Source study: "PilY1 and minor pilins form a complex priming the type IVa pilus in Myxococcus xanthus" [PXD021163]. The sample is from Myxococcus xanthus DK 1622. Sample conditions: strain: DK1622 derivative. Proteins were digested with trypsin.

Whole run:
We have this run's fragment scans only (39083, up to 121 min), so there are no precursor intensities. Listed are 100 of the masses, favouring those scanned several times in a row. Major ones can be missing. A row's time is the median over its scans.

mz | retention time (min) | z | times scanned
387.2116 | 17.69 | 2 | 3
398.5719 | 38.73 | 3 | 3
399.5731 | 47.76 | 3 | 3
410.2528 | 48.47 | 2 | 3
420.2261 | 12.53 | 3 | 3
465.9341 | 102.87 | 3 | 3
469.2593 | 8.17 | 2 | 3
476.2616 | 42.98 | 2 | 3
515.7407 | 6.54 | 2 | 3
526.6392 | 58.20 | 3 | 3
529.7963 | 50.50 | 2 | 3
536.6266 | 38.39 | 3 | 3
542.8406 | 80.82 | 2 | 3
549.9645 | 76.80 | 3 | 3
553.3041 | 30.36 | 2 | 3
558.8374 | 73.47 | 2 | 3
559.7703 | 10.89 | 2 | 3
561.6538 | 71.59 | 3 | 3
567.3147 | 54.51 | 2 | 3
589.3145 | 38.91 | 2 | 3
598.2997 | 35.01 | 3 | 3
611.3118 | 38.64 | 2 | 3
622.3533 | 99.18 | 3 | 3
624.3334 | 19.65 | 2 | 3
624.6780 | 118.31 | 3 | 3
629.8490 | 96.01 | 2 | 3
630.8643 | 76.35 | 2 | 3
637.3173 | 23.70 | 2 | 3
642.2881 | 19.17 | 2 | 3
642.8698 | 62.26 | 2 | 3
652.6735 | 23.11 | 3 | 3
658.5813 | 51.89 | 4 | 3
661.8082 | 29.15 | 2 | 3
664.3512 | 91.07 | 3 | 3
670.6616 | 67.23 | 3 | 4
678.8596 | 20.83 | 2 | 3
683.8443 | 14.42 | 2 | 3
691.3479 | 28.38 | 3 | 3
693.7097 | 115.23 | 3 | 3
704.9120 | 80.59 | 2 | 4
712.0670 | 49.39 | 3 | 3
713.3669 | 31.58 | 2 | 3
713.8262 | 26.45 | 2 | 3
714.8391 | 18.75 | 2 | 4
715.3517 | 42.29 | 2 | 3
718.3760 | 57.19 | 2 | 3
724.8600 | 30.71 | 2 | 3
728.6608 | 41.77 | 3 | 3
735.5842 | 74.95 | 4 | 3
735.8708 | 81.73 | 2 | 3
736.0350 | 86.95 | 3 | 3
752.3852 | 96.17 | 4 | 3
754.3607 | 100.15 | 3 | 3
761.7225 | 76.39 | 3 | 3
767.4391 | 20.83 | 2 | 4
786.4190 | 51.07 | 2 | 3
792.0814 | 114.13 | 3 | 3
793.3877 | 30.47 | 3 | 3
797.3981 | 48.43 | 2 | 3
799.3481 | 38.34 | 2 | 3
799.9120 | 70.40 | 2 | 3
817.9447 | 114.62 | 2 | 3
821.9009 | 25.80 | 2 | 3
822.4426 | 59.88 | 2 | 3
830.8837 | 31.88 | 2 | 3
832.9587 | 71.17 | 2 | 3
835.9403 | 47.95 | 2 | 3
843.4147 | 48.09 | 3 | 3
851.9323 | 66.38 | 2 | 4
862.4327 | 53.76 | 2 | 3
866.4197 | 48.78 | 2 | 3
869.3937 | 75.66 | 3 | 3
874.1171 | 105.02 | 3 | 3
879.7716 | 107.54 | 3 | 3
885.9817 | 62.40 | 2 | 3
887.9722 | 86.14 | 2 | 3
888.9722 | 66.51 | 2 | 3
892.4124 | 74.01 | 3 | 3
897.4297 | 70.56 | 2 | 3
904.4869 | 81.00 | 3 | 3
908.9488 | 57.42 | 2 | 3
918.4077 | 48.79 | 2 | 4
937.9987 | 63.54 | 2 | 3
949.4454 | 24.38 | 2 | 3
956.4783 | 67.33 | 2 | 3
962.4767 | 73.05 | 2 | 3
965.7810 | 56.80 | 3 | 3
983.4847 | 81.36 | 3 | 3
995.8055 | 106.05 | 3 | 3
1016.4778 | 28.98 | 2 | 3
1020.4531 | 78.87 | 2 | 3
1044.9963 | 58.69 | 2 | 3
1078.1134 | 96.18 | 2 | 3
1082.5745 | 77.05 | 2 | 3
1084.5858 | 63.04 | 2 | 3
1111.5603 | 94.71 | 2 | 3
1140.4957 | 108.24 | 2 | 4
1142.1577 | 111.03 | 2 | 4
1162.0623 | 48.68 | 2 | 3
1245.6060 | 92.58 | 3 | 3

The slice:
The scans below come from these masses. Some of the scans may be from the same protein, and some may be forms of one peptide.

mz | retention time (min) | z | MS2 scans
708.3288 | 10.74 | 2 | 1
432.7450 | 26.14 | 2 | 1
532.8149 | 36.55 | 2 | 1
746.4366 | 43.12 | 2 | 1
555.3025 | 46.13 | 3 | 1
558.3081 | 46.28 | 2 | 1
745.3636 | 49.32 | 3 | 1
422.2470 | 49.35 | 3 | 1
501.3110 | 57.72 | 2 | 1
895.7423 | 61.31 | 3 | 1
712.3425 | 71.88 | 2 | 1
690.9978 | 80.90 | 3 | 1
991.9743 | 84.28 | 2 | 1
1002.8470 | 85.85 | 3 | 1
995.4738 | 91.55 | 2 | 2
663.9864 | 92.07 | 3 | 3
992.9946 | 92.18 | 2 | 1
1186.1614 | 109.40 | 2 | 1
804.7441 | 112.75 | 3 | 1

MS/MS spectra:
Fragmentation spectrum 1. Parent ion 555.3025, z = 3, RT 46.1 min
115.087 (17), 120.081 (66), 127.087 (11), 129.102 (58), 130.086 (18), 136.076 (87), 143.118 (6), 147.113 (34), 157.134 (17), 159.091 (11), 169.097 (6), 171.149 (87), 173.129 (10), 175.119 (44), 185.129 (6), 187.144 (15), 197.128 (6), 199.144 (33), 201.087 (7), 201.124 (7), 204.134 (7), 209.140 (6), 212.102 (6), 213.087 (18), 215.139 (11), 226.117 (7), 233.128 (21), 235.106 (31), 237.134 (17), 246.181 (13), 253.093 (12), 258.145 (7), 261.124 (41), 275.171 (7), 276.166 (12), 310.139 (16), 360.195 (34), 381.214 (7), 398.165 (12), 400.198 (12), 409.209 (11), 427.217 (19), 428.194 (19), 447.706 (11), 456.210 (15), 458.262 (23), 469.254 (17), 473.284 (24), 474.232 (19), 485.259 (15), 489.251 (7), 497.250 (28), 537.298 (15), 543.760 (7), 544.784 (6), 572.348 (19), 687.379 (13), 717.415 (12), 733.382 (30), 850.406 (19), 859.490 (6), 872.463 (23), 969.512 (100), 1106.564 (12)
Top candidate: VVPYVHPGQDVLANR 99%
Assigned peaks:
969.51,y(9)+
171.15,a(2)+
136.08,Y immonium
175.12,y(1)+
261.12,internal PY
360.20,y(3)+
199.14,b(2)+
733.38,y(13)++
497.25,internal PYVH
473.28,y(4)+
872.46,y(8)+
233.13,internal PY-CO
572.35,y(5)+
157.13,internal LA-CO
237.13,internal VH
485.26,y(9)++
687.38,y(6)+
400.20,internal YVH
398.17,internal PGQD
1106.56,y(10)+
185.13,internal LA
197.13,internal VP
544.78,y(10)-H2O++
209.14,internal VH-CO

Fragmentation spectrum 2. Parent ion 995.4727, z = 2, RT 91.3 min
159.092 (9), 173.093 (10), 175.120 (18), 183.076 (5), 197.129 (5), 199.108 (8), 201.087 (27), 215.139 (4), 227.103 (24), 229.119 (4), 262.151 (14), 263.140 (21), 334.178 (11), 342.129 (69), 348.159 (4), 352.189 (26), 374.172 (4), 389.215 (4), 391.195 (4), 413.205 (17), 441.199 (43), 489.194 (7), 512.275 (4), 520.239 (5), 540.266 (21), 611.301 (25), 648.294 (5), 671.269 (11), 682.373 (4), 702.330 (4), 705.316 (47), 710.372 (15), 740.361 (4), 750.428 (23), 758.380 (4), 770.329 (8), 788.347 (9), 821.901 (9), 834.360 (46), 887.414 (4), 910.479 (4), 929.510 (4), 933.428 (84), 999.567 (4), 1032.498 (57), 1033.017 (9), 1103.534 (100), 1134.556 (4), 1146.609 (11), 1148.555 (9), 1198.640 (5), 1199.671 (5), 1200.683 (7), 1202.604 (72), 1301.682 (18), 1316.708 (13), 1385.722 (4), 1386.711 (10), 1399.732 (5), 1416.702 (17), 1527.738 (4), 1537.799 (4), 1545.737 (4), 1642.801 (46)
Top candidate: EAFPEDVVAVVEGGAEESR 99%
Assigned peaks:
1103.53,y(11)+
933.43,y(9)+
1202.60,y(12)+
342.13,internal PED
1032.50,y(10)+
705.32,y(7)+
1642.80,y(16)+
834.36,y(8)+
441.20,internal PEDV
201.09,b(2)+
611.30,internal PEDVVA
227.10,internal PE
540.27,internal PEDVV
175.12,y(1)+
1301.68,y(13)+
1416.70,y(14)+
262.15,y(2)+
671.27,b(6)-H2O+
173.09,a(2)+
788.35,b(7)+
821.90,y(16)++
199.11,internal PE-CO
770.33,b(7)-H2O+
648.29,y(6)+
183.08,b(2)-H2O+
520.24,y(4)+
1545.74,y(15)+
391.20,y(3)+
229.12,internal VE
374.17,y(3)-NH3+
348.16,b(3)+
887.41,b(8)+
1527.74,y(15)-H2O+

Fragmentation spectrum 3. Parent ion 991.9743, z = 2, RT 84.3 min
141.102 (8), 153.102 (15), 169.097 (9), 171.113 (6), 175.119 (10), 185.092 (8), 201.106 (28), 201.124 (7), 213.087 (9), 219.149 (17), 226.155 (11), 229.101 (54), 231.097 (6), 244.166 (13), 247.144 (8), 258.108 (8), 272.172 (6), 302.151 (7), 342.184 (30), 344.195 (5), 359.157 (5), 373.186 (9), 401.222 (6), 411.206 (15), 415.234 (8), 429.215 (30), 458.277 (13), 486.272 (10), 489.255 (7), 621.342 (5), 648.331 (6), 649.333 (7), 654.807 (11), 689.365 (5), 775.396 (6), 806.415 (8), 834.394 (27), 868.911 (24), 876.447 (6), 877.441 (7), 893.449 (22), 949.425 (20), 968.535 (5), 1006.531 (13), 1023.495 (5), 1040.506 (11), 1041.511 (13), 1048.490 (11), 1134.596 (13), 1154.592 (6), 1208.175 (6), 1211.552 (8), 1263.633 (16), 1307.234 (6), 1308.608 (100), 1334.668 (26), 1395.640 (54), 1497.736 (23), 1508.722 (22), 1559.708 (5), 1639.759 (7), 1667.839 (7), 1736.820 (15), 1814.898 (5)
Top candidate: FVPMLSPYVDGELSSGER 90%
Assigned peaks:
1308.61,y(12)+
1395.64,y(13)+
342.18,internal PML
429.22,internal PMLS
834.39,y(8)+
868.91,y(16)++
1508.72,y(14)+
949.43,y(9)+
219.15,a(2)+
1736.82,y(16)+
1048.49,y(10)+
654.81,y(12)++
175.12,y(1)+
247.14,b(2)+
1211.55,y(11)+
1639.76,y(15)+
648.33,y(6)+
344.20,b(3)+
Probably co-isolated: APFGLYAEQLSGSAFTAPR (2+), giving b(2)+ 169.10, y(2)+ 272.17, b(4)+ 373.19, b(5)+ 486.27, b(6)+ 649.33, y(8)+ 806.42, y(9)+ 893.45, y(10)+ 1006.53, y(11)+ 1134.60, y(12)+ 1263.63, y(13)+ 1334.67, y(14)+ 1497.74, y(16)+ 1667.84, y(17)+ 1814.90

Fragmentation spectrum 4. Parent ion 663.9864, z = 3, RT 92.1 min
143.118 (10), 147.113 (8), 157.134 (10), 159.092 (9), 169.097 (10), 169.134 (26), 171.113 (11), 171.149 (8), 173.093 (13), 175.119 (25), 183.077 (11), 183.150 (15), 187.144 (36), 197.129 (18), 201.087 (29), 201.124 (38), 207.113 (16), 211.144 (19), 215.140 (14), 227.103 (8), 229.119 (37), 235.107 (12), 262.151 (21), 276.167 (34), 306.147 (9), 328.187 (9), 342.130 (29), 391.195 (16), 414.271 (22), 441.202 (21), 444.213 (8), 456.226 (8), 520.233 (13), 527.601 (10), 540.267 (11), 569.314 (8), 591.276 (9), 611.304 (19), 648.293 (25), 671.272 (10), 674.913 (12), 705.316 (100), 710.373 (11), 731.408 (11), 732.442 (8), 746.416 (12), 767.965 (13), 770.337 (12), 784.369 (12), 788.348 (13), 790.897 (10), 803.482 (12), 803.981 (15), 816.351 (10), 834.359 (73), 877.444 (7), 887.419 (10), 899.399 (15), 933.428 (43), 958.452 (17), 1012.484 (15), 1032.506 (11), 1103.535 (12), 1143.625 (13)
Same neutral mass as scan 2, at another charge. The peaks in common include that scan's y(3)+, y(4)+, y(6)+, y(7)+, y(8)+, y(9)+, y(10)+ and y(11)+.
Top candidate: EAFPEDVVAVVEGGAEESR 99%
Assigned peaks:
705.32,y(7)+
834.36,y(8)+
933.43,y(9)+
201.12,internal VE-CO
229.12,internal VE
201.09,b(2)+
342.13,internal PED
648.29,y(6)+
175.12,y(1)+
262.15,y(2)+
441.20,internal PEDV
611.30,internal PEDVVA
958.45,b(9)+
391.20,y(3)+
173.09,a(2)+
520.23,y(4)+
788.35,b(7)+
1103.54,y(11)+
770.34,b(7)-H2O+
171.11,internal VA
540.27,internal PEDVV
1032.51,y(10)+
183.08,b(2)-H2O+
671.27,b(6)-H2O+
816.35,y(8)-H2O+
887.42,b(8)+
143.12,internal VA-CO
591.28,y(5)+
328.19,internal VVE
227.10,internal PE

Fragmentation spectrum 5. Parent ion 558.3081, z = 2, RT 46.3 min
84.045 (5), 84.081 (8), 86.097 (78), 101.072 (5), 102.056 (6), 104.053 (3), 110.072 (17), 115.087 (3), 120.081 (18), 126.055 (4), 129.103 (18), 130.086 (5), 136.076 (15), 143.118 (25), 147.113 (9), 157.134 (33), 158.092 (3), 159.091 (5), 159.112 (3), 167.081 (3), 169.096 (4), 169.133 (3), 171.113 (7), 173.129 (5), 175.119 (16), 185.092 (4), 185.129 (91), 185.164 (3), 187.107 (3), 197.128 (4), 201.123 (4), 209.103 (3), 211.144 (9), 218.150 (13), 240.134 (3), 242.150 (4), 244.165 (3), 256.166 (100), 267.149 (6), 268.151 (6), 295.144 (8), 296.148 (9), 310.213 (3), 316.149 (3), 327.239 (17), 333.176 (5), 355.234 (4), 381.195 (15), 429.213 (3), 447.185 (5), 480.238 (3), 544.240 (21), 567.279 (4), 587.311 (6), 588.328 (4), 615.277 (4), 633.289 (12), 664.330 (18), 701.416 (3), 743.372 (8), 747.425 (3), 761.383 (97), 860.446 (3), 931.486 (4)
Top candidate: LAAVPPSFDAK 99%
Assigned peaks:
256.17,b(3)+
761.38,y(7)+
185.13,b(2)+
86.10,L/I immonium
157.13,a(2)+
143.12,internal AV-CO
544.24,internal PPSFD
120.08,F immonium
664.33,y(6)+
129.10,y(1)-H2O+
327.24,a(4)+
381.20,y(7)++
218.15,y(2)+
147.11,y(1)+
84.08,K-NH3 immonium
743.37,y(7)-H2O+
171.11,internal AV
447.19,internal PSFD
333.18,y(3)+
130.09,y(1)-NH3+
615.28,internal PPSFDA
567.28,y(5)+
355.23,b(4)+
242.15,internal AAV
931.49,y(9)+
201.12,y(2)-NH3+
197.13,internal VP
185.09,internal PS
860.45,y(8)+
167.08,internal PS-H2O
429.21,internal PPSF
169.13,internal VP-CO
316.15,y(3)-NH3+

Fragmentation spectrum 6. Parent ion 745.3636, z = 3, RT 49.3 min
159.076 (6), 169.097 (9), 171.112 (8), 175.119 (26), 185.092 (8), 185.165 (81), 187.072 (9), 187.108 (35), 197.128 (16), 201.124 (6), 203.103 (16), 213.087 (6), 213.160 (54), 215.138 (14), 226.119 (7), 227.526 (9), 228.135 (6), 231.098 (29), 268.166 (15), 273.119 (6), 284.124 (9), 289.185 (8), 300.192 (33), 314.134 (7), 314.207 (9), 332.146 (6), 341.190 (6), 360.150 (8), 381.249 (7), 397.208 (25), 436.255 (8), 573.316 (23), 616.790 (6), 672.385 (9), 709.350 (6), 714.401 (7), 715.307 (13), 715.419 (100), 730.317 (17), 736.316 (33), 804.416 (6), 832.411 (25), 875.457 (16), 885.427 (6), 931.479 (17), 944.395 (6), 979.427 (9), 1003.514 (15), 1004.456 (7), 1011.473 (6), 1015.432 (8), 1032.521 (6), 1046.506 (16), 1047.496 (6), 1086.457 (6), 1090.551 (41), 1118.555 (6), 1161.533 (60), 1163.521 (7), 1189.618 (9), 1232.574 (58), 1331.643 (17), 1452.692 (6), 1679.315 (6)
Top candidate: VLTETSSGGAVAN(deam)DVC(cam)VHFAAK 98%
Assigned peaks:
185.17,a(2)+
1161.53,y(10)+
1232.57,y(11)+
213.16,b(2)+
832.41,b(9)+
573.32,y(5)+
1331.64,y(12)+
931.48,y(8)+
1046.51,y(9)+
314.21,b(3)+
672.39,y(6)+
436.26,y(4)+
289.19,y(3)+
314.13,internal TET-H2O
616.79,y(11)++
273.12,internal SGGA
228.14,internal GAV
332.15,internal TET
885.43,b(10)-H2O+
1011.47,y(20)++
201.12,y(2)-NH3+

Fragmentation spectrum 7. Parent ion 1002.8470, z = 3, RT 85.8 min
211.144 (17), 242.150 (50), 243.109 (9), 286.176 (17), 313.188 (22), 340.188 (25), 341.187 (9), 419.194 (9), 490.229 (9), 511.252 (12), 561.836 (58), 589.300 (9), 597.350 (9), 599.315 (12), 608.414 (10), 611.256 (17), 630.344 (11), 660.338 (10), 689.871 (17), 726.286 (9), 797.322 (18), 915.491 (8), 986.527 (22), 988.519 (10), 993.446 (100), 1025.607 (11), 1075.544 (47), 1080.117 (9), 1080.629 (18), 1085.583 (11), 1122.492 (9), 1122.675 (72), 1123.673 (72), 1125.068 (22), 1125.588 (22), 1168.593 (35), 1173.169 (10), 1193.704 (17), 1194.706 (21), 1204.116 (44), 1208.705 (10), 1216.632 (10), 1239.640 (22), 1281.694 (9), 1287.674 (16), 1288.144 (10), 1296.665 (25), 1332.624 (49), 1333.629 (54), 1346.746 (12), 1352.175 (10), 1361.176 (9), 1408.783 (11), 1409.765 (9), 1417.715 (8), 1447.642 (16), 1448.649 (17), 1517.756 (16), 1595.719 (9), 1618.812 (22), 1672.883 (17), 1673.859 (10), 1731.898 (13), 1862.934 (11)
Top candidate: none found
A peptide near this m/z would explain some peaks: AAVAFEAGKPLSIVELDVAPPQKGEVLVR (3+), giving b(3)+ 242.15, b(4)+ 313.19, b(6)+ 589.30, b(7)+ 660.34, y(9)+ 1025.61, y(11)+ 1193.70

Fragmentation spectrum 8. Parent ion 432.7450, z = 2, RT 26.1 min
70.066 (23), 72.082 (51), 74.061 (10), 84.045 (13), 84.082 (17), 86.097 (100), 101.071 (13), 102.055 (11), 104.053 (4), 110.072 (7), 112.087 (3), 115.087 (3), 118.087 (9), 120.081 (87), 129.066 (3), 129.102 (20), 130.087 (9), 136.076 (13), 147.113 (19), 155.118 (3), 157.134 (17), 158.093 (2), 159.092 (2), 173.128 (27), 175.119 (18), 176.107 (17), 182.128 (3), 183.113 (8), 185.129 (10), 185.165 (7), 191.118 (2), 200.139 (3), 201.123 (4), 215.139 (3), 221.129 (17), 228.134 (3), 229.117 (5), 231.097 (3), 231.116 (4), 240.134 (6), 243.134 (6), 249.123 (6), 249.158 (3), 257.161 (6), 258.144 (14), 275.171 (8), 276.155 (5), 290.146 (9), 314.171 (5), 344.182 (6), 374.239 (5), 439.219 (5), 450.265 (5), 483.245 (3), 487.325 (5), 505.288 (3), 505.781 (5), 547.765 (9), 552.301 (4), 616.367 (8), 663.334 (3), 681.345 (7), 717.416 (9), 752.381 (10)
Top candidate: FTELVQK 99%
Assigned peaks:
86.10,L/I immonium
120.08,F immonium
72.08,V immonium
129.10,y(1)-H2O+
147.11,y(1)+
84.08,K-NH3 immonium
221.13,a(2)+
258.14,y(2)-NH3+
101.07,Q immonium
84.05,E-H2O immonium
102.06,E immonium
74.06,T immonium
130.09,y(1)-NH3+
717.42,y(6)+
275.17,y(2)+
616.37,y(5)+
257.16,y(2)-H2O+
249.12,b(2)+
243.13,internal EL
344.18,internal TEL
374.24,y(3)+
487.33,y(4)+
228.13,internal VQ
200.14,internal VQ-CO
215.14,internal EL-CO
231.10,internal TE
Probably co-isolated: LAELYEK (2+), giving b(2)+ 185.13, y(2)+ 276.16, b(3)+ 314.17, y(3)+ 439.22, y(4)+ 552.30, y(5)+ 681.35, y(6)+ 752.38

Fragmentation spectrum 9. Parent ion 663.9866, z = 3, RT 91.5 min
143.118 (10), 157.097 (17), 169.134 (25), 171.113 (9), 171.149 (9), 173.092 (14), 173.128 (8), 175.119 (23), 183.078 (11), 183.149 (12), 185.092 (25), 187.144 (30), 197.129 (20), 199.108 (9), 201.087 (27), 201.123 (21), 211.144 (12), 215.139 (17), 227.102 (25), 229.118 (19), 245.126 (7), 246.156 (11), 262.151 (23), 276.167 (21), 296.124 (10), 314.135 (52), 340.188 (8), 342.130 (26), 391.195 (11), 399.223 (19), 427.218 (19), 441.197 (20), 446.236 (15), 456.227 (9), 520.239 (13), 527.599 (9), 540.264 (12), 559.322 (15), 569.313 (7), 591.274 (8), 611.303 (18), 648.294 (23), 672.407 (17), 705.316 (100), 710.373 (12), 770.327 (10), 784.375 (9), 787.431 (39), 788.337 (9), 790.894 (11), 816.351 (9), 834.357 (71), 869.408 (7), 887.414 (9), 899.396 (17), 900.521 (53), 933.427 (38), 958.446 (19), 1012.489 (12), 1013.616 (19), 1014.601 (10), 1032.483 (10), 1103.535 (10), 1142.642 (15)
The same precursor as scan 4. The peaks in common include that scan's y(3)+, y(4)+, y(5)+, y(6)+, y(7)+, y(8)+, y(9)+ and y(11)+.
Top candidate: EAFPEDVVAVVEGGAEESR 99%
Assigned peaks:
705.32,y(7)+
834.36,y(8)+
933.43,y(9)+
201.09,b(2)+
342.13,internal PED
262.15,y(2)+
648.29,y(6)+
175.12,y(1)+
441.20,internal PEDV
958.45,b(9)+
399.22,internal AVVE
611.30,internal PEDVVA
173.09,a(2)+
520.24,y(4)+
540.26,internal PEDVV
183.08,b(2)-H2O+
391.20,y(3)+
1103.54,y(11)+
770.33,b(7)-H2O+
816.35,y(8)-H2O+
887.41,b(8)+
788.34,b(7)+
591.27,y(5)+
869.41,b(8)-H2O+
245.13,y(2)-NH3+

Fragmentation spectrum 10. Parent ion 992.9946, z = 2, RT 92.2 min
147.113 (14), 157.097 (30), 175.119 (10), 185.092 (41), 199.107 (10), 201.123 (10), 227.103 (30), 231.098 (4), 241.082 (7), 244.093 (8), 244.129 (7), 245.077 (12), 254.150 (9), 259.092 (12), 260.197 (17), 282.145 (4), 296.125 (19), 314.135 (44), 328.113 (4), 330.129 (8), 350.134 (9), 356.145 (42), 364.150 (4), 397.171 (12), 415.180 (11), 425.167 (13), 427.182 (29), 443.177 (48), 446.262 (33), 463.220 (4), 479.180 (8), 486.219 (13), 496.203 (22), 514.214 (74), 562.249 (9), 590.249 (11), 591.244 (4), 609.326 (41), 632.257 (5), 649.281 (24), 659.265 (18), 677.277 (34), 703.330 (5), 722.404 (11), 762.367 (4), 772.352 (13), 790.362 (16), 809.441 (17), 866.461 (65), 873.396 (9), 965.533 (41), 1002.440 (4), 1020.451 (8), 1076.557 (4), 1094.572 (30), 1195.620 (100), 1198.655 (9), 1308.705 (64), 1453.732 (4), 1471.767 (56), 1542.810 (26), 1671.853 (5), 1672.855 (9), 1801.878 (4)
Top candidate: SPEEAYLTEVGSIYGELK 99%
Assigned peaks:
1195.62,y(11)+
514.21,b(5)+
866.46,y(8)+
1308.71,y(12)+
1471.77,y(13)+
443.18,b(4)+
314.14,b(3)+
356.15,internal PEE
609.33,y(5)+
185.09,b(2)+
965.53,y(9)+
677.28,b(6)+
446.26,y(4)+
157.10,a(2)+
1094.57,y(10)+
227.10,internal PE
427.18,internal PEEA
1542.81,y(14)+
649.28,a(6)+
496.20,b(5)-H2O+
296.13,b(3)-H2O+
659.27,b(6)-H2O+
809.44,y(7)+
260.20,y(2)+
790.36,b(7)+
147.11,y(1)+
425.17,b(4)-H2O+
486.22,a(5)+
772.35,b(7)-H2O+
259.09,internal EE
415.18,a(4)+
590.25,internal PEEAY
722.40,y(6)+
199.11,internal PE-CO
201.12,internal SI
873.40,b(8)-H2O+
1672.86,y(15)+ 13C
350.13,internal YGE
330.13,internal EEA
1020.45,b(9)+
241.08,internal EE-H2O
244.13,internal VGS
1671.85,y(15)+
703.33,internal PEEAYL
364.15,internal EAY
1076.56,y(10)-H2O+
463.22,internal IYGE
231.10,internal TE
1002.44,b(9)-H2O+
762.37,a(7)+

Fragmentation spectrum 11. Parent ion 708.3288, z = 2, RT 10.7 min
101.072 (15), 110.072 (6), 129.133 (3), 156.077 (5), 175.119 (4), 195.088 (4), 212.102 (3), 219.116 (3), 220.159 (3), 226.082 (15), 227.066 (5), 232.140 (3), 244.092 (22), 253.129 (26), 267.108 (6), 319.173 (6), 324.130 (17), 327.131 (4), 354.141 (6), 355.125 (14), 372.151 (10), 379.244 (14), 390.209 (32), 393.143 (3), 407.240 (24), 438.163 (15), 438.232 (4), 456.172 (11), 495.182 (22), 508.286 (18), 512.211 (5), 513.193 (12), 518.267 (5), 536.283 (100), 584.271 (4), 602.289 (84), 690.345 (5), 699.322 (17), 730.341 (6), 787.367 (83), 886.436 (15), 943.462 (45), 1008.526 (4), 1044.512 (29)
Top candidate: QDQTGVGQPDASGR 99%
Assigned peaks:
602.29,y(6)+
787.37,y(8)+
943.46,y(10)+
390.21,y(4)+
1044.51,y(11)+
244.09,b(2)+
699.32,parent-H2O++
101.07,a(1)+
886.44,y(9)+
226.08,b(2)-H2O+
355.13,b(3)-NH3+
513.19,b(5)-NH3+
456.17,b(4)-NH3+
372.15,b(3)+
319.17,y(3)+
730.34,y(7)+
354.14,b(3)-H2O+
227.07,b(2)-NH3+
512.21,b(5)-H2O+
175.12,y(1)+
232.14,y(2)+

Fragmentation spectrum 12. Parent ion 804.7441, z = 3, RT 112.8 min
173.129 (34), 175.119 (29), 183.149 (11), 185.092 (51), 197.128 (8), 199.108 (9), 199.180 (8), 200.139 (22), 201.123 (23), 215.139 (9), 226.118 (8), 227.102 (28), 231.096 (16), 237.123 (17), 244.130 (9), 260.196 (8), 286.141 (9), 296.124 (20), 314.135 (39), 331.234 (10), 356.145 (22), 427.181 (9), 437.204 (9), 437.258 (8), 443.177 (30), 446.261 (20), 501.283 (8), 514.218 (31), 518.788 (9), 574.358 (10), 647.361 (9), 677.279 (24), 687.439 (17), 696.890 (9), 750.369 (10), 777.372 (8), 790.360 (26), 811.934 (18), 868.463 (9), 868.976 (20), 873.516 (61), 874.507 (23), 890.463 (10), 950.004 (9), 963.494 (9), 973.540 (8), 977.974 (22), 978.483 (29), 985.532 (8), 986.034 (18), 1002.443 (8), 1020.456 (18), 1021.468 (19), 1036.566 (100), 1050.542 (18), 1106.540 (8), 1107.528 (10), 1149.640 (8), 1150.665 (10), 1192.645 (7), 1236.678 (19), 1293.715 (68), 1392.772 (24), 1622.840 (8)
Against scan 10, this peptide measures about 427.24 Da heavier. The peaks in common include scan 10's b(2)+, b(3)+, b(4)+, b(5)+, b(6)+, b(7)+, b(9)+ and y(2)+. Moved by the same mass: that scan's y(1)+ to 574.36 (y(5)+ here), y(4)+ to 873.52 (y(8)+ here), y(5)+ to 1036.57 (y(9)+ here), y(6)+ to 1149.64 (y(10)+ here), y(7)+ to 1236.68 (y(11)+ here).
Top candidate: SPEEAYLTEVGSIYGELKDALK 99%
Assigned peaks:
1036.57,y(9)+
1293.72,y(12)+
873.52,y(8)+
185.09,b(2)+
314.14,b(3)+
173.13,internal SI-CO
514.22,b(5)+
443.18,b(4)+
227.10,internal PE
790.36,b(7)+
1392.77,y(13)+
677.28,b(6)+
201.12,internal SI
356.15,internal PEE
446.26,y(4)+
296.12,b(3)-H2O+
1021.47,b(9)+ 13C
1236.68,y(11)+
811.93,y(15)++
986.03,y(18)++ 13C
1020.46,b(9)+
687.44,y(6)+
231.10,internal TE
331.23,y(3)+
574.36,y(5)+
696.89,y(13)++
427.18,internal PEEA
518.79,y(9)++
199.11,internal PE-CO
215.14,internal LT
647.36,y(12)++
244.13,internal KD
950.00,y(17)++
868.46,y(16)++
286.14,a(3)+
1002.44,b(9)-H2O+
197.13,internal LT-H2O
260.20,y(2)+
985.53,y(18)++
1149.64,y(10)+
437.26,y(8)++
1622.84,y(15)+

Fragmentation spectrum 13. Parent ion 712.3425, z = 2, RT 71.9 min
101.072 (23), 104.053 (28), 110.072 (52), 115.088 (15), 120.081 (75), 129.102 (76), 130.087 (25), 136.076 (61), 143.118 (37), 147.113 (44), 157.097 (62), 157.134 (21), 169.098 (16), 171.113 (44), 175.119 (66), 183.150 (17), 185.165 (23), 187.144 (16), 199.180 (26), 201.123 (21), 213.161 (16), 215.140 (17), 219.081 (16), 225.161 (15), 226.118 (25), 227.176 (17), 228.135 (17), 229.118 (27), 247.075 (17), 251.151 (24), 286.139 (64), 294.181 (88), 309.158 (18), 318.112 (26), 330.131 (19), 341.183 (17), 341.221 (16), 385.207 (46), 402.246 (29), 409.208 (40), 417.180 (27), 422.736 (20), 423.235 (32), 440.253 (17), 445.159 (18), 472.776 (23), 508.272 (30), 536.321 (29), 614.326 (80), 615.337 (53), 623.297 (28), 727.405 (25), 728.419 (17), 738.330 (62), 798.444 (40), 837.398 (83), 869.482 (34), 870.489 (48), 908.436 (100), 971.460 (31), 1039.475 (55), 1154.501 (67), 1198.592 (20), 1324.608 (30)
Top candidate: VGLDMAVDDVDFK 99%
Assigned peaks:
908.44,y(8)+
294.18,y(2)+
837.40,y(7)+
129.10,a(2)+
120.08,F immonium
1154.50,y(10)+
286.14,internal GLD
738.33,y(6)+
157.10,b(2)+
1039.48,y(9)+
385.21,b(4)+
171.11,internal GL
147.11,y(1)+
409.21,y(3)+
143.12,internal GL-CO
508.27,y(4)+
1324.61,y(12)+
104.05,M immonium
623.30,y(5)+
417.18,internal GLDM
229.12,internal LD
318.11,internal DMA
130.09,y(1)-NH3+
201.12,internal LD-CO
330.13,internal VDD
445.16,internal DDVD
247.08,internal DM
219.08,internal DM-CO
Probably co-isolated: IHTLAPQTVSTLAAIPDQVR (3+), giving y(1)+ 175.12, b(2)+ 251.15, y(3)+ 402.25, b(5)+ 536.32, y(5)+ 614.33, y(6)+ 727.41, y(7)+ 798.44, y(8)+ 869.48

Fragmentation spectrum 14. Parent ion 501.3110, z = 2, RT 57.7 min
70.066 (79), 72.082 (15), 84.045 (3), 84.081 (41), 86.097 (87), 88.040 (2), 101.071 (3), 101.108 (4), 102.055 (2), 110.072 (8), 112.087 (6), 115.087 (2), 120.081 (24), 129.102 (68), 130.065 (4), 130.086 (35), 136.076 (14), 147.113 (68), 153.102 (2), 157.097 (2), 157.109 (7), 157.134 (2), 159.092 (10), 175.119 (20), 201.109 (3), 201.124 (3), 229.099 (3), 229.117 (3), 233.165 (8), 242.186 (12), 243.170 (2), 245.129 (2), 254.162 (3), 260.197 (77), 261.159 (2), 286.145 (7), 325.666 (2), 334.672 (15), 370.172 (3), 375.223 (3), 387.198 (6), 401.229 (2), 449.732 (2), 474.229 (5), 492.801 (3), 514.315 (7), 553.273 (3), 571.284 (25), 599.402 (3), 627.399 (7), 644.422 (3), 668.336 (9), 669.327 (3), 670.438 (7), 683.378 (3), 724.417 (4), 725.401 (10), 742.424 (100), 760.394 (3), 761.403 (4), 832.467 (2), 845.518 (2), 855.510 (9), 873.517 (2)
Top candidate: RPFLLDLK 99%
Assigned peaks:
742.42,b(6)+
86.10,L/I immonium
70.07,P immonium
260.20,y(2)+
129.10,y(1)-H2O+
147.11,y(1)+
84.08,K-NH3 immonium
130.09,y(1)-NH3+
120.08,F immonium
242.19,y(2)-H2O+
725.40,b(6)-NH3+
855.51,b(7)+
233.17,internal FL-CO
514.32,b(4)+
627.40,b(5)+
112.09,R-NH3 immonium
724.42,b(6)-H2O+
101.11,K immonium
254.16,b(2)+
201.12,internal LD-CO
375.22,y(3)+
229.12,internal LD
599.40,a(5)+
492.80,parent-NH3++
243.17,y(2)-NH3+
401.23,b(3)+
245.13,internal PF
845.52,y(7)+
88.04,D immonium
261.16,internal FL

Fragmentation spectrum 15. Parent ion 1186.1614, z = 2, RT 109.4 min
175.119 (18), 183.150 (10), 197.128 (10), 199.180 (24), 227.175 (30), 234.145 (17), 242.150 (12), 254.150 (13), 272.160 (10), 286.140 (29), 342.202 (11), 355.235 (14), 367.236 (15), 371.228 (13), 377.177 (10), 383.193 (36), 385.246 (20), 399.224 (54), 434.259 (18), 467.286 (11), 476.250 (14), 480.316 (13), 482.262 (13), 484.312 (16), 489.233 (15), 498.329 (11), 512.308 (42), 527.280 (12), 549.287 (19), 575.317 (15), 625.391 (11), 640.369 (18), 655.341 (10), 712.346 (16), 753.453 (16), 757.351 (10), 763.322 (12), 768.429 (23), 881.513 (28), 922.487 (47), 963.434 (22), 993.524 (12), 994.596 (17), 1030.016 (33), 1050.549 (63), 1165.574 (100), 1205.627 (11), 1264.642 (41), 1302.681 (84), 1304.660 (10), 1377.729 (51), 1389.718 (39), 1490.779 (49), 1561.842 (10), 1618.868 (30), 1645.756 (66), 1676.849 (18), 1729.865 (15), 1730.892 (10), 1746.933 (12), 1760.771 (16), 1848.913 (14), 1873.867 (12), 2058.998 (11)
Top candidate: unknown
A peptide near this m/z would explain some peaks: LTVPLGDWTSPGGGFQAIVEATR (2+), giving y(1)+ 175.12, y(5)+ 575.32, y(12)+ 1205.63, y(13)+ 1302.68, y(14)+ 1389.72, y(16)+ 1676.85

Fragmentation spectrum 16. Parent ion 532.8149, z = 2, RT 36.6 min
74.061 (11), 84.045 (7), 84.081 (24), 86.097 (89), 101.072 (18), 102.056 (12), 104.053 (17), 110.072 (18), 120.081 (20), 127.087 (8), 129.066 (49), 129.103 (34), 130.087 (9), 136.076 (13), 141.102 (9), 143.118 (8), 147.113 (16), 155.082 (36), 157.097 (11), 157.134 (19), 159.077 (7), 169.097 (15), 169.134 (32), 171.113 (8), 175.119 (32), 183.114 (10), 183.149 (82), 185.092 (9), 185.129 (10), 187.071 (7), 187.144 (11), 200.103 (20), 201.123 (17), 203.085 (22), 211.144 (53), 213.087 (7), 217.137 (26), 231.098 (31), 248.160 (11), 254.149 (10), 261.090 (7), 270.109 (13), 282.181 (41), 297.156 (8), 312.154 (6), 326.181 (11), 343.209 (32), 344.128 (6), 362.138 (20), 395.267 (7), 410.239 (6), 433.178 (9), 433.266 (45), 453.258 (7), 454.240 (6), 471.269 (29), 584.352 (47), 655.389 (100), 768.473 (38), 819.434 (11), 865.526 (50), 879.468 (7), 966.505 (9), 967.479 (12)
Top candidate: GAAPLAIQPAR 99%
Assigned peaks:
655.39,y(6)+
86.10,L/I immonium
183.15,internal PL-CO
211.14,internal PL
865.53,y(8)+
129.07,b(2)+
584.35,y(5)+
433.27,y(8)++
282.18,internal APL
768.47,y(7)+
175.12,y(1)+
343.21,y(3)+
471.27,y(4)+
200.10,b(3)+
157.13,internal LA-CO
101.07,a(2)+
169.10,internal AP
326.18,y(3)-NH3+
185.13,internal LA
141.10,internal AP-CO
297.16,b(4)+
84.05,Q-NH3 immonium
453.26,y(4)-H2O+
395.27,internal PLAI
410.24,b(5)+
454.24,y(4)-NH3+

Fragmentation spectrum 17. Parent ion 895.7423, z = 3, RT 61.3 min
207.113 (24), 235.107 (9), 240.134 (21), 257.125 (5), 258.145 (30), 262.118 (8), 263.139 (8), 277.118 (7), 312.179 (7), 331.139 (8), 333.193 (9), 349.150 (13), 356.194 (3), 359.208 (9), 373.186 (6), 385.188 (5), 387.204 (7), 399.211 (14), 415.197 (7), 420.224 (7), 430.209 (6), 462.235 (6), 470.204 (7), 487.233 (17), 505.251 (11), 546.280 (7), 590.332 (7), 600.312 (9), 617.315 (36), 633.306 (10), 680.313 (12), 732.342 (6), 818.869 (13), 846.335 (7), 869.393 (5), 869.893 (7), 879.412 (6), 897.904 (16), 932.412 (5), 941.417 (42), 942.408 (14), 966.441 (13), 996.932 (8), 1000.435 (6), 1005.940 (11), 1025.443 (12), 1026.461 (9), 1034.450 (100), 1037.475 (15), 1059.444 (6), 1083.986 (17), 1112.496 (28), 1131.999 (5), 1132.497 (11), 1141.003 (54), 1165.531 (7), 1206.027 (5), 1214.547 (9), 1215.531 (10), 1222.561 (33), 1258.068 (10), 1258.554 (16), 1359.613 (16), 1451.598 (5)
Top candidate: GLSFGGVGESGTGGYHGQASFDAFSHR 99%
Assigned peaks:
1034.45,y(20)++
1141.00,y(23)++
941.42,y(18)++
617.32,y(5)+
1222.56,y(11)+
258.15,b(3)+
1112.50,y(22)++
207.11,internal SF-CO
240.13,b(3)-H2O+
1083.99,y(21)++
1359.61,y(12)+
897.90,y(17)++
1037.48,y(9)+
399.21,y(3)+
966.44,y(8)+
818.87,y(15)++
349.15,internal SFGG
1025.44,y(20)-H2O++
680.31,y(12)++
1005.94,y(19)++
1132.50,y(23)-NH3++
1214.55,y(24)++
235.11,internal SF
600.31,b(7)-H2O+
262.12,internal FGG
996.93,y(19)-H2O++
546.28,y(4)+
869.89,y(16)++ 13C
387.20,b(4)-H2O+
1165.53,y(10)+
312.18,y(2)+
732.34,y(6)+
879.41,y(7)+
462.24,b(5)+
932.41,y(18)-H2O++
1206.03,y(24)-NH3++
869.39,y(16)++
257.13,internal GQA
1132.00,y(23)-H2O++

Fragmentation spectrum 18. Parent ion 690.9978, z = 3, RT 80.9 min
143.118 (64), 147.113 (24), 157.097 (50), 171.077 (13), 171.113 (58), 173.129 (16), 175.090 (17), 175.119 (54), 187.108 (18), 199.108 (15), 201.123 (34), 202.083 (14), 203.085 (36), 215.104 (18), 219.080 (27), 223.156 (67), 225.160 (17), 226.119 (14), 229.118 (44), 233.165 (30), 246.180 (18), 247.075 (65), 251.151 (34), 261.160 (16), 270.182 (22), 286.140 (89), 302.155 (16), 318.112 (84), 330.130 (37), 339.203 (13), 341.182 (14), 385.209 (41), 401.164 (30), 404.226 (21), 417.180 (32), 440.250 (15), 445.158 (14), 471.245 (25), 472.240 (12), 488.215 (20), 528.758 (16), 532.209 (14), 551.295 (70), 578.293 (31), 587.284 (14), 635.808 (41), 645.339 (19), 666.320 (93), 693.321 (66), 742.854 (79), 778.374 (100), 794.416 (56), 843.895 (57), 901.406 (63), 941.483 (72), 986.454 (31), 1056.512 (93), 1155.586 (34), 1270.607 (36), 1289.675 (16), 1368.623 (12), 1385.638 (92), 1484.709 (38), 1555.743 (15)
Compared with scan 13, the neutral mass is about 647.30 Da heavier. The peaks in common include scan 13's b(2)+ and b(4)+. Moved by the same mass: that scan's y(1)+ to 794.42 (y(6)+ here), y(2)+ to 941.48 (y(7)+ here), y(3)+ to 1056.51 (y(8)+ here), y(4)+ to 1155.59 (y(9)+ here), y(5)+ to 1270.61 (y(10)+ here).
Top candidate: VGLDMAVDDVDFKDFTQR 99%
Assigned peaks:
778.37,y(13)++
666.32,y(5)+
1056.51,y(8)+
1385.64,y(11)+
286.14,internal GLD
318.11,internal DMA
742.85,y(12)++
941.48,y(7)+
551.30,y(4)+
693.32,y(11)++
247.08,internal DM
143.12,internal GL-CO
901.41,y(15)++
171.11,internal GL
843.90,y(14)++
794.42,y(6)+
175.12,y(1)+
157.10,b(2)+
229.12,internal LD
635.81,y(10)++
385.21,b(4)+
1484.71,y(12)+
330.13,internal VDD
203.09,internal MA
1270.61,y(10)+
201.12,internal LD-CO
1155.59,y(9)+
417.18,internal GLDM
986.45,y(17)++
578.29,y(9)++
401.16,internal AVDD
219.08,internal DM-CO
471.25,y(7)++
270.18,b(3)+
404.23,y(3)+
187.11,internal VD-CO
215.10,internal VD
175.09,internal MA-CO
302.16,internal MAV
528.76,y(8)++
1555.74,y(13)+
587.28,b(6)+
445.16,internal DDVD

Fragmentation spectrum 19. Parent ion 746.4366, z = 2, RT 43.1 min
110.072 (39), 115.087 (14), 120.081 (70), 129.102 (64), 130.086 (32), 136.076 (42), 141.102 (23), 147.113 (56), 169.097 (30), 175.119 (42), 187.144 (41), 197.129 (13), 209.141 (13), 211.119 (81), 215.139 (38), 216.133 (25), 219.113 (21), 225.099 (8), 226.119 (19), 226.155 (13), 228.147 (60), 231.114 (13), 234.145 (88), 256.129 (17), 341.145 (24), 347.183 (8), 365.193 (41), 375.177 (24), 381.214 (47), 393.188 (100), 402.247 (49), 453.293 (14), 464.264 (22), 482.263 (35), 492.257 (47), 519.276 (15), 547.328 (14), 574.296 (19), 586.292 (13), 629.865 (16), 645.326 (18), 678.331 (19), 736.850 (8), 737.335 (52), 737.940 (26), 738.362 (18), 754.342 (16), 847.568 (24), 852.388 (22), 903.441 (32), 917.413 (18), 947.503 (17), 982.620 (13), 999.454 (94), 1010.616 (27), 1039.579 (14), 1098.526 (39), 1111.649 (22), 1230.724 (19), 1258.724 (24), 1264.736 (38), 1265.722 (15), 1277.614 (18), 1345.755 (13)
Top candidate: ARPKPLALYTFSK 99%
Assigned peaks:
234.15,y(2)+
211.12,b(2)-NH3+
120.08,F immonium
129.10,y(1)-H2O+
228.15,b(2)+
147.11,y(1)+
381.21,y(3)+
136.08,Y immonium
1264.74,y(11)+
482.26,y(4)+
130.09,y(1)-NH3+
1010.62,b(9)+
216.13,y(2)-H2O+
847.57,b(8)+
1258.72,b(11)+
1111.65,b(10)+
645.33,y(5)+
629.87,b(11)++
547.33,b(10)-H2O++
453.29,b(4)+
1039.58,y(9)+
982.62,a(9)+
1345.76,b(12)+

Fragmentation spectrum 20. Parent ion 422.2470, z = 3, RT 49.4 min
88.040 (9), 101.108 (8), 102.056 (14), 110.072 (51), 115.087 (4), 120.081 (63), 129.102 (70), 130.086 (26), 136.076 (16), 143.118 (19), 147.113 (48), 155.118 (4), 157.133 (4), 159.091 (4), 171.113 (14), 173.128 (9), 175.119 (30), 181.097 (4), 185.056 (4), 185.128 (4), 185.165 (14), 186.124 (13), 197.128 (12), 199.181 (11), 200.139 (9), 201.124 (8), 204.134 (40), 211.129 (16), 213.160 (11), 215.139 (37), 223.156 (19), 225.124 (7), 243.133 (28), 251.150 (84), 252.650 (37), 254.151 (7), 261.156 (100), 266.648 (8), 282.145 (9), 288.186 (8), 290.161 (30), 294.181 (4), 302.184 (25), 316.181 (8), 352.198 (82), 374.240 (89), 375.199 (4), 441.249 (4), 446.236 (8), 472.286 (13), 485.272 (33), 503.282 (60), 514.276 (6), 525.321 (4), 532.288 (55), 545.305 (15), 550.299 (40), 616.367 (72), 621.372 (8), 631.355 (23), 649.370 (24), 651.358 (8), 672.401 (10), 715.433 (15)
Top candidate: HLTPTVLELGGK 99%
Assigned peaks:
261.16,y(3)+
374.24,y(4)+
251.15,b(2)+
352.20,b(3)+
616.37,y(6)+
129.10,y(1)-H2O+
503.28,y(5)+
532.29,b(5)-H2O+
110.07,H immonium
147.11,y(1)+
550.30,b(5)+
204.13,y(2)+
215.14,internal LT
485.27,y(5)-H2O+
243.13,internal LE
130.09,y(1)-NH3+
649.37,b(6)+
631.36,b(6)-H2O+
143.12,internal LG-CO
223.16,a(2)+
715.43,y(7)+
102.06,E immonium
171.11,internal LG
185.17,internal VL-CO
186.12,y(2)-H2O+
197.13,internal LT-H2O
213.16,internal VL
173.13,internal TV-CO
316.18,b(6)-H2O++
621.37,a(6)+
201.12,internal TV
101.11,K immonium
266.65,b(5)-H2O++
225.12,internal LE-H2O

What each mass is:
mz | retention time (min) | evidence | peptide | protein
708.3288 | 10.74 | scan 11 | QDQTGVGQPDASGR | Putative zinc-finger domain-containing protein (Q1CXJ8)
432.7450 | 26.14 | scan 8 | FTELVQK | Aldehyde dehydrogenase (Q1CWX3)
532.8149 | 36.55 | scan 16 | GAAPLAIQPAR | Aldehyde dehydrogenase (Q1CWX3)
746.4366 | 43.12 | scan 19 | ARPKPLALYTFSK | Aldehyde dehydrogenase (Q1CWX3)
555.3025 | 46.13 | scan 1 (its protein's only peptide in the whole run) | VVPYVHPGQDVLANR | DUF1444 domain-containing protein (Q1CWR2) (rests on one peptide)
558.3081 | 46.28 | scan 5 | LAAVPPSFDAK | Aldehyde dehydrogenase (Q1CWX3)
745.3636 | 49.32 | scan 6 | VLTETSSGGAVAN(deam)DVC(cam)VHFAAK | Aldehyde dehydrogenase (Q1CWX3)
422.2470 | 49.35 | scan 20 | HLTPTVLELGGK | Aldehyde dehydrogenase (Q1CWX3)
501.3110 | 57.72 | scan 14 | RPFLLDLK | Aldehyde dehydrogenase (Q1CWX3)
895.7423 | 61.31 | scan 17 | GLSFGGVGESGTGGYHGQASFDAFSHR | Aldehyde dehydrogenase (Q1CWX3)
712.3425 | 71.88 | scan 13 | VGLDMAVDDVDFK | Putative zinc-finger domain-containing protein (Q1CXJ8)
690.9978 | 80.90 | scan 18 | VGLDMAVDDVDFKDFTQR | Putative zinc-finger domain-containing protein (Q1CXJ8)
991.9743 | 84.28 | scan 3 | FVPMLSPYVDGELSSGER | Putative zinc-finger domain-containing protein (Q1CXJ8)
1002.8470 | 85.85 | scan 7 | no label | -
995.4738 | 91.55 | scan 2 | EAFPEDVVAVVEGGAEESR | Aldehyde dehydrogenase (Q1CWX3)
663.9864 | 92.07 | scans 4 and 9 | EAFPEDVVAVVEGGAEESR | Aldehyde dehydrogenase (Q1CWX3)
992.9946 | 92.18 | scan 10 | SPEEAYLTEVGSIYGELK | Aldehyde dehydrogenase (Q1CWX3)
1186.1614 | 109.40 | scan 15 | no label | -
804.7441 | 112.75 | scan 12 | SPEEAYLTEVGSIYGELKDALK | Aldehyde dehydrogenase (Q1CWX3)

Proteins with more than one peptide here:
- Scans 2, 4, 5, 6, 8, 9, 10, 12, 14, 16, 17, 19 and 20: 11 peptides of Aldehyde dehydrogenase (MXAN_6986, Q1CWX3). These scans cover residues 8-18, 68-89, 100-110, 169-187, 216-227, 273-279, 370-382, 390-438 and 444-451 of its 468 residues.
- Scans 3, 11, 13 and 18: 4 peptides of Putative zinc-finger domain-containing protein (MXAN_6758, Q1CXJ8). These scans cover residues 13-30, 59-76 and 186-199 of its 217 residues.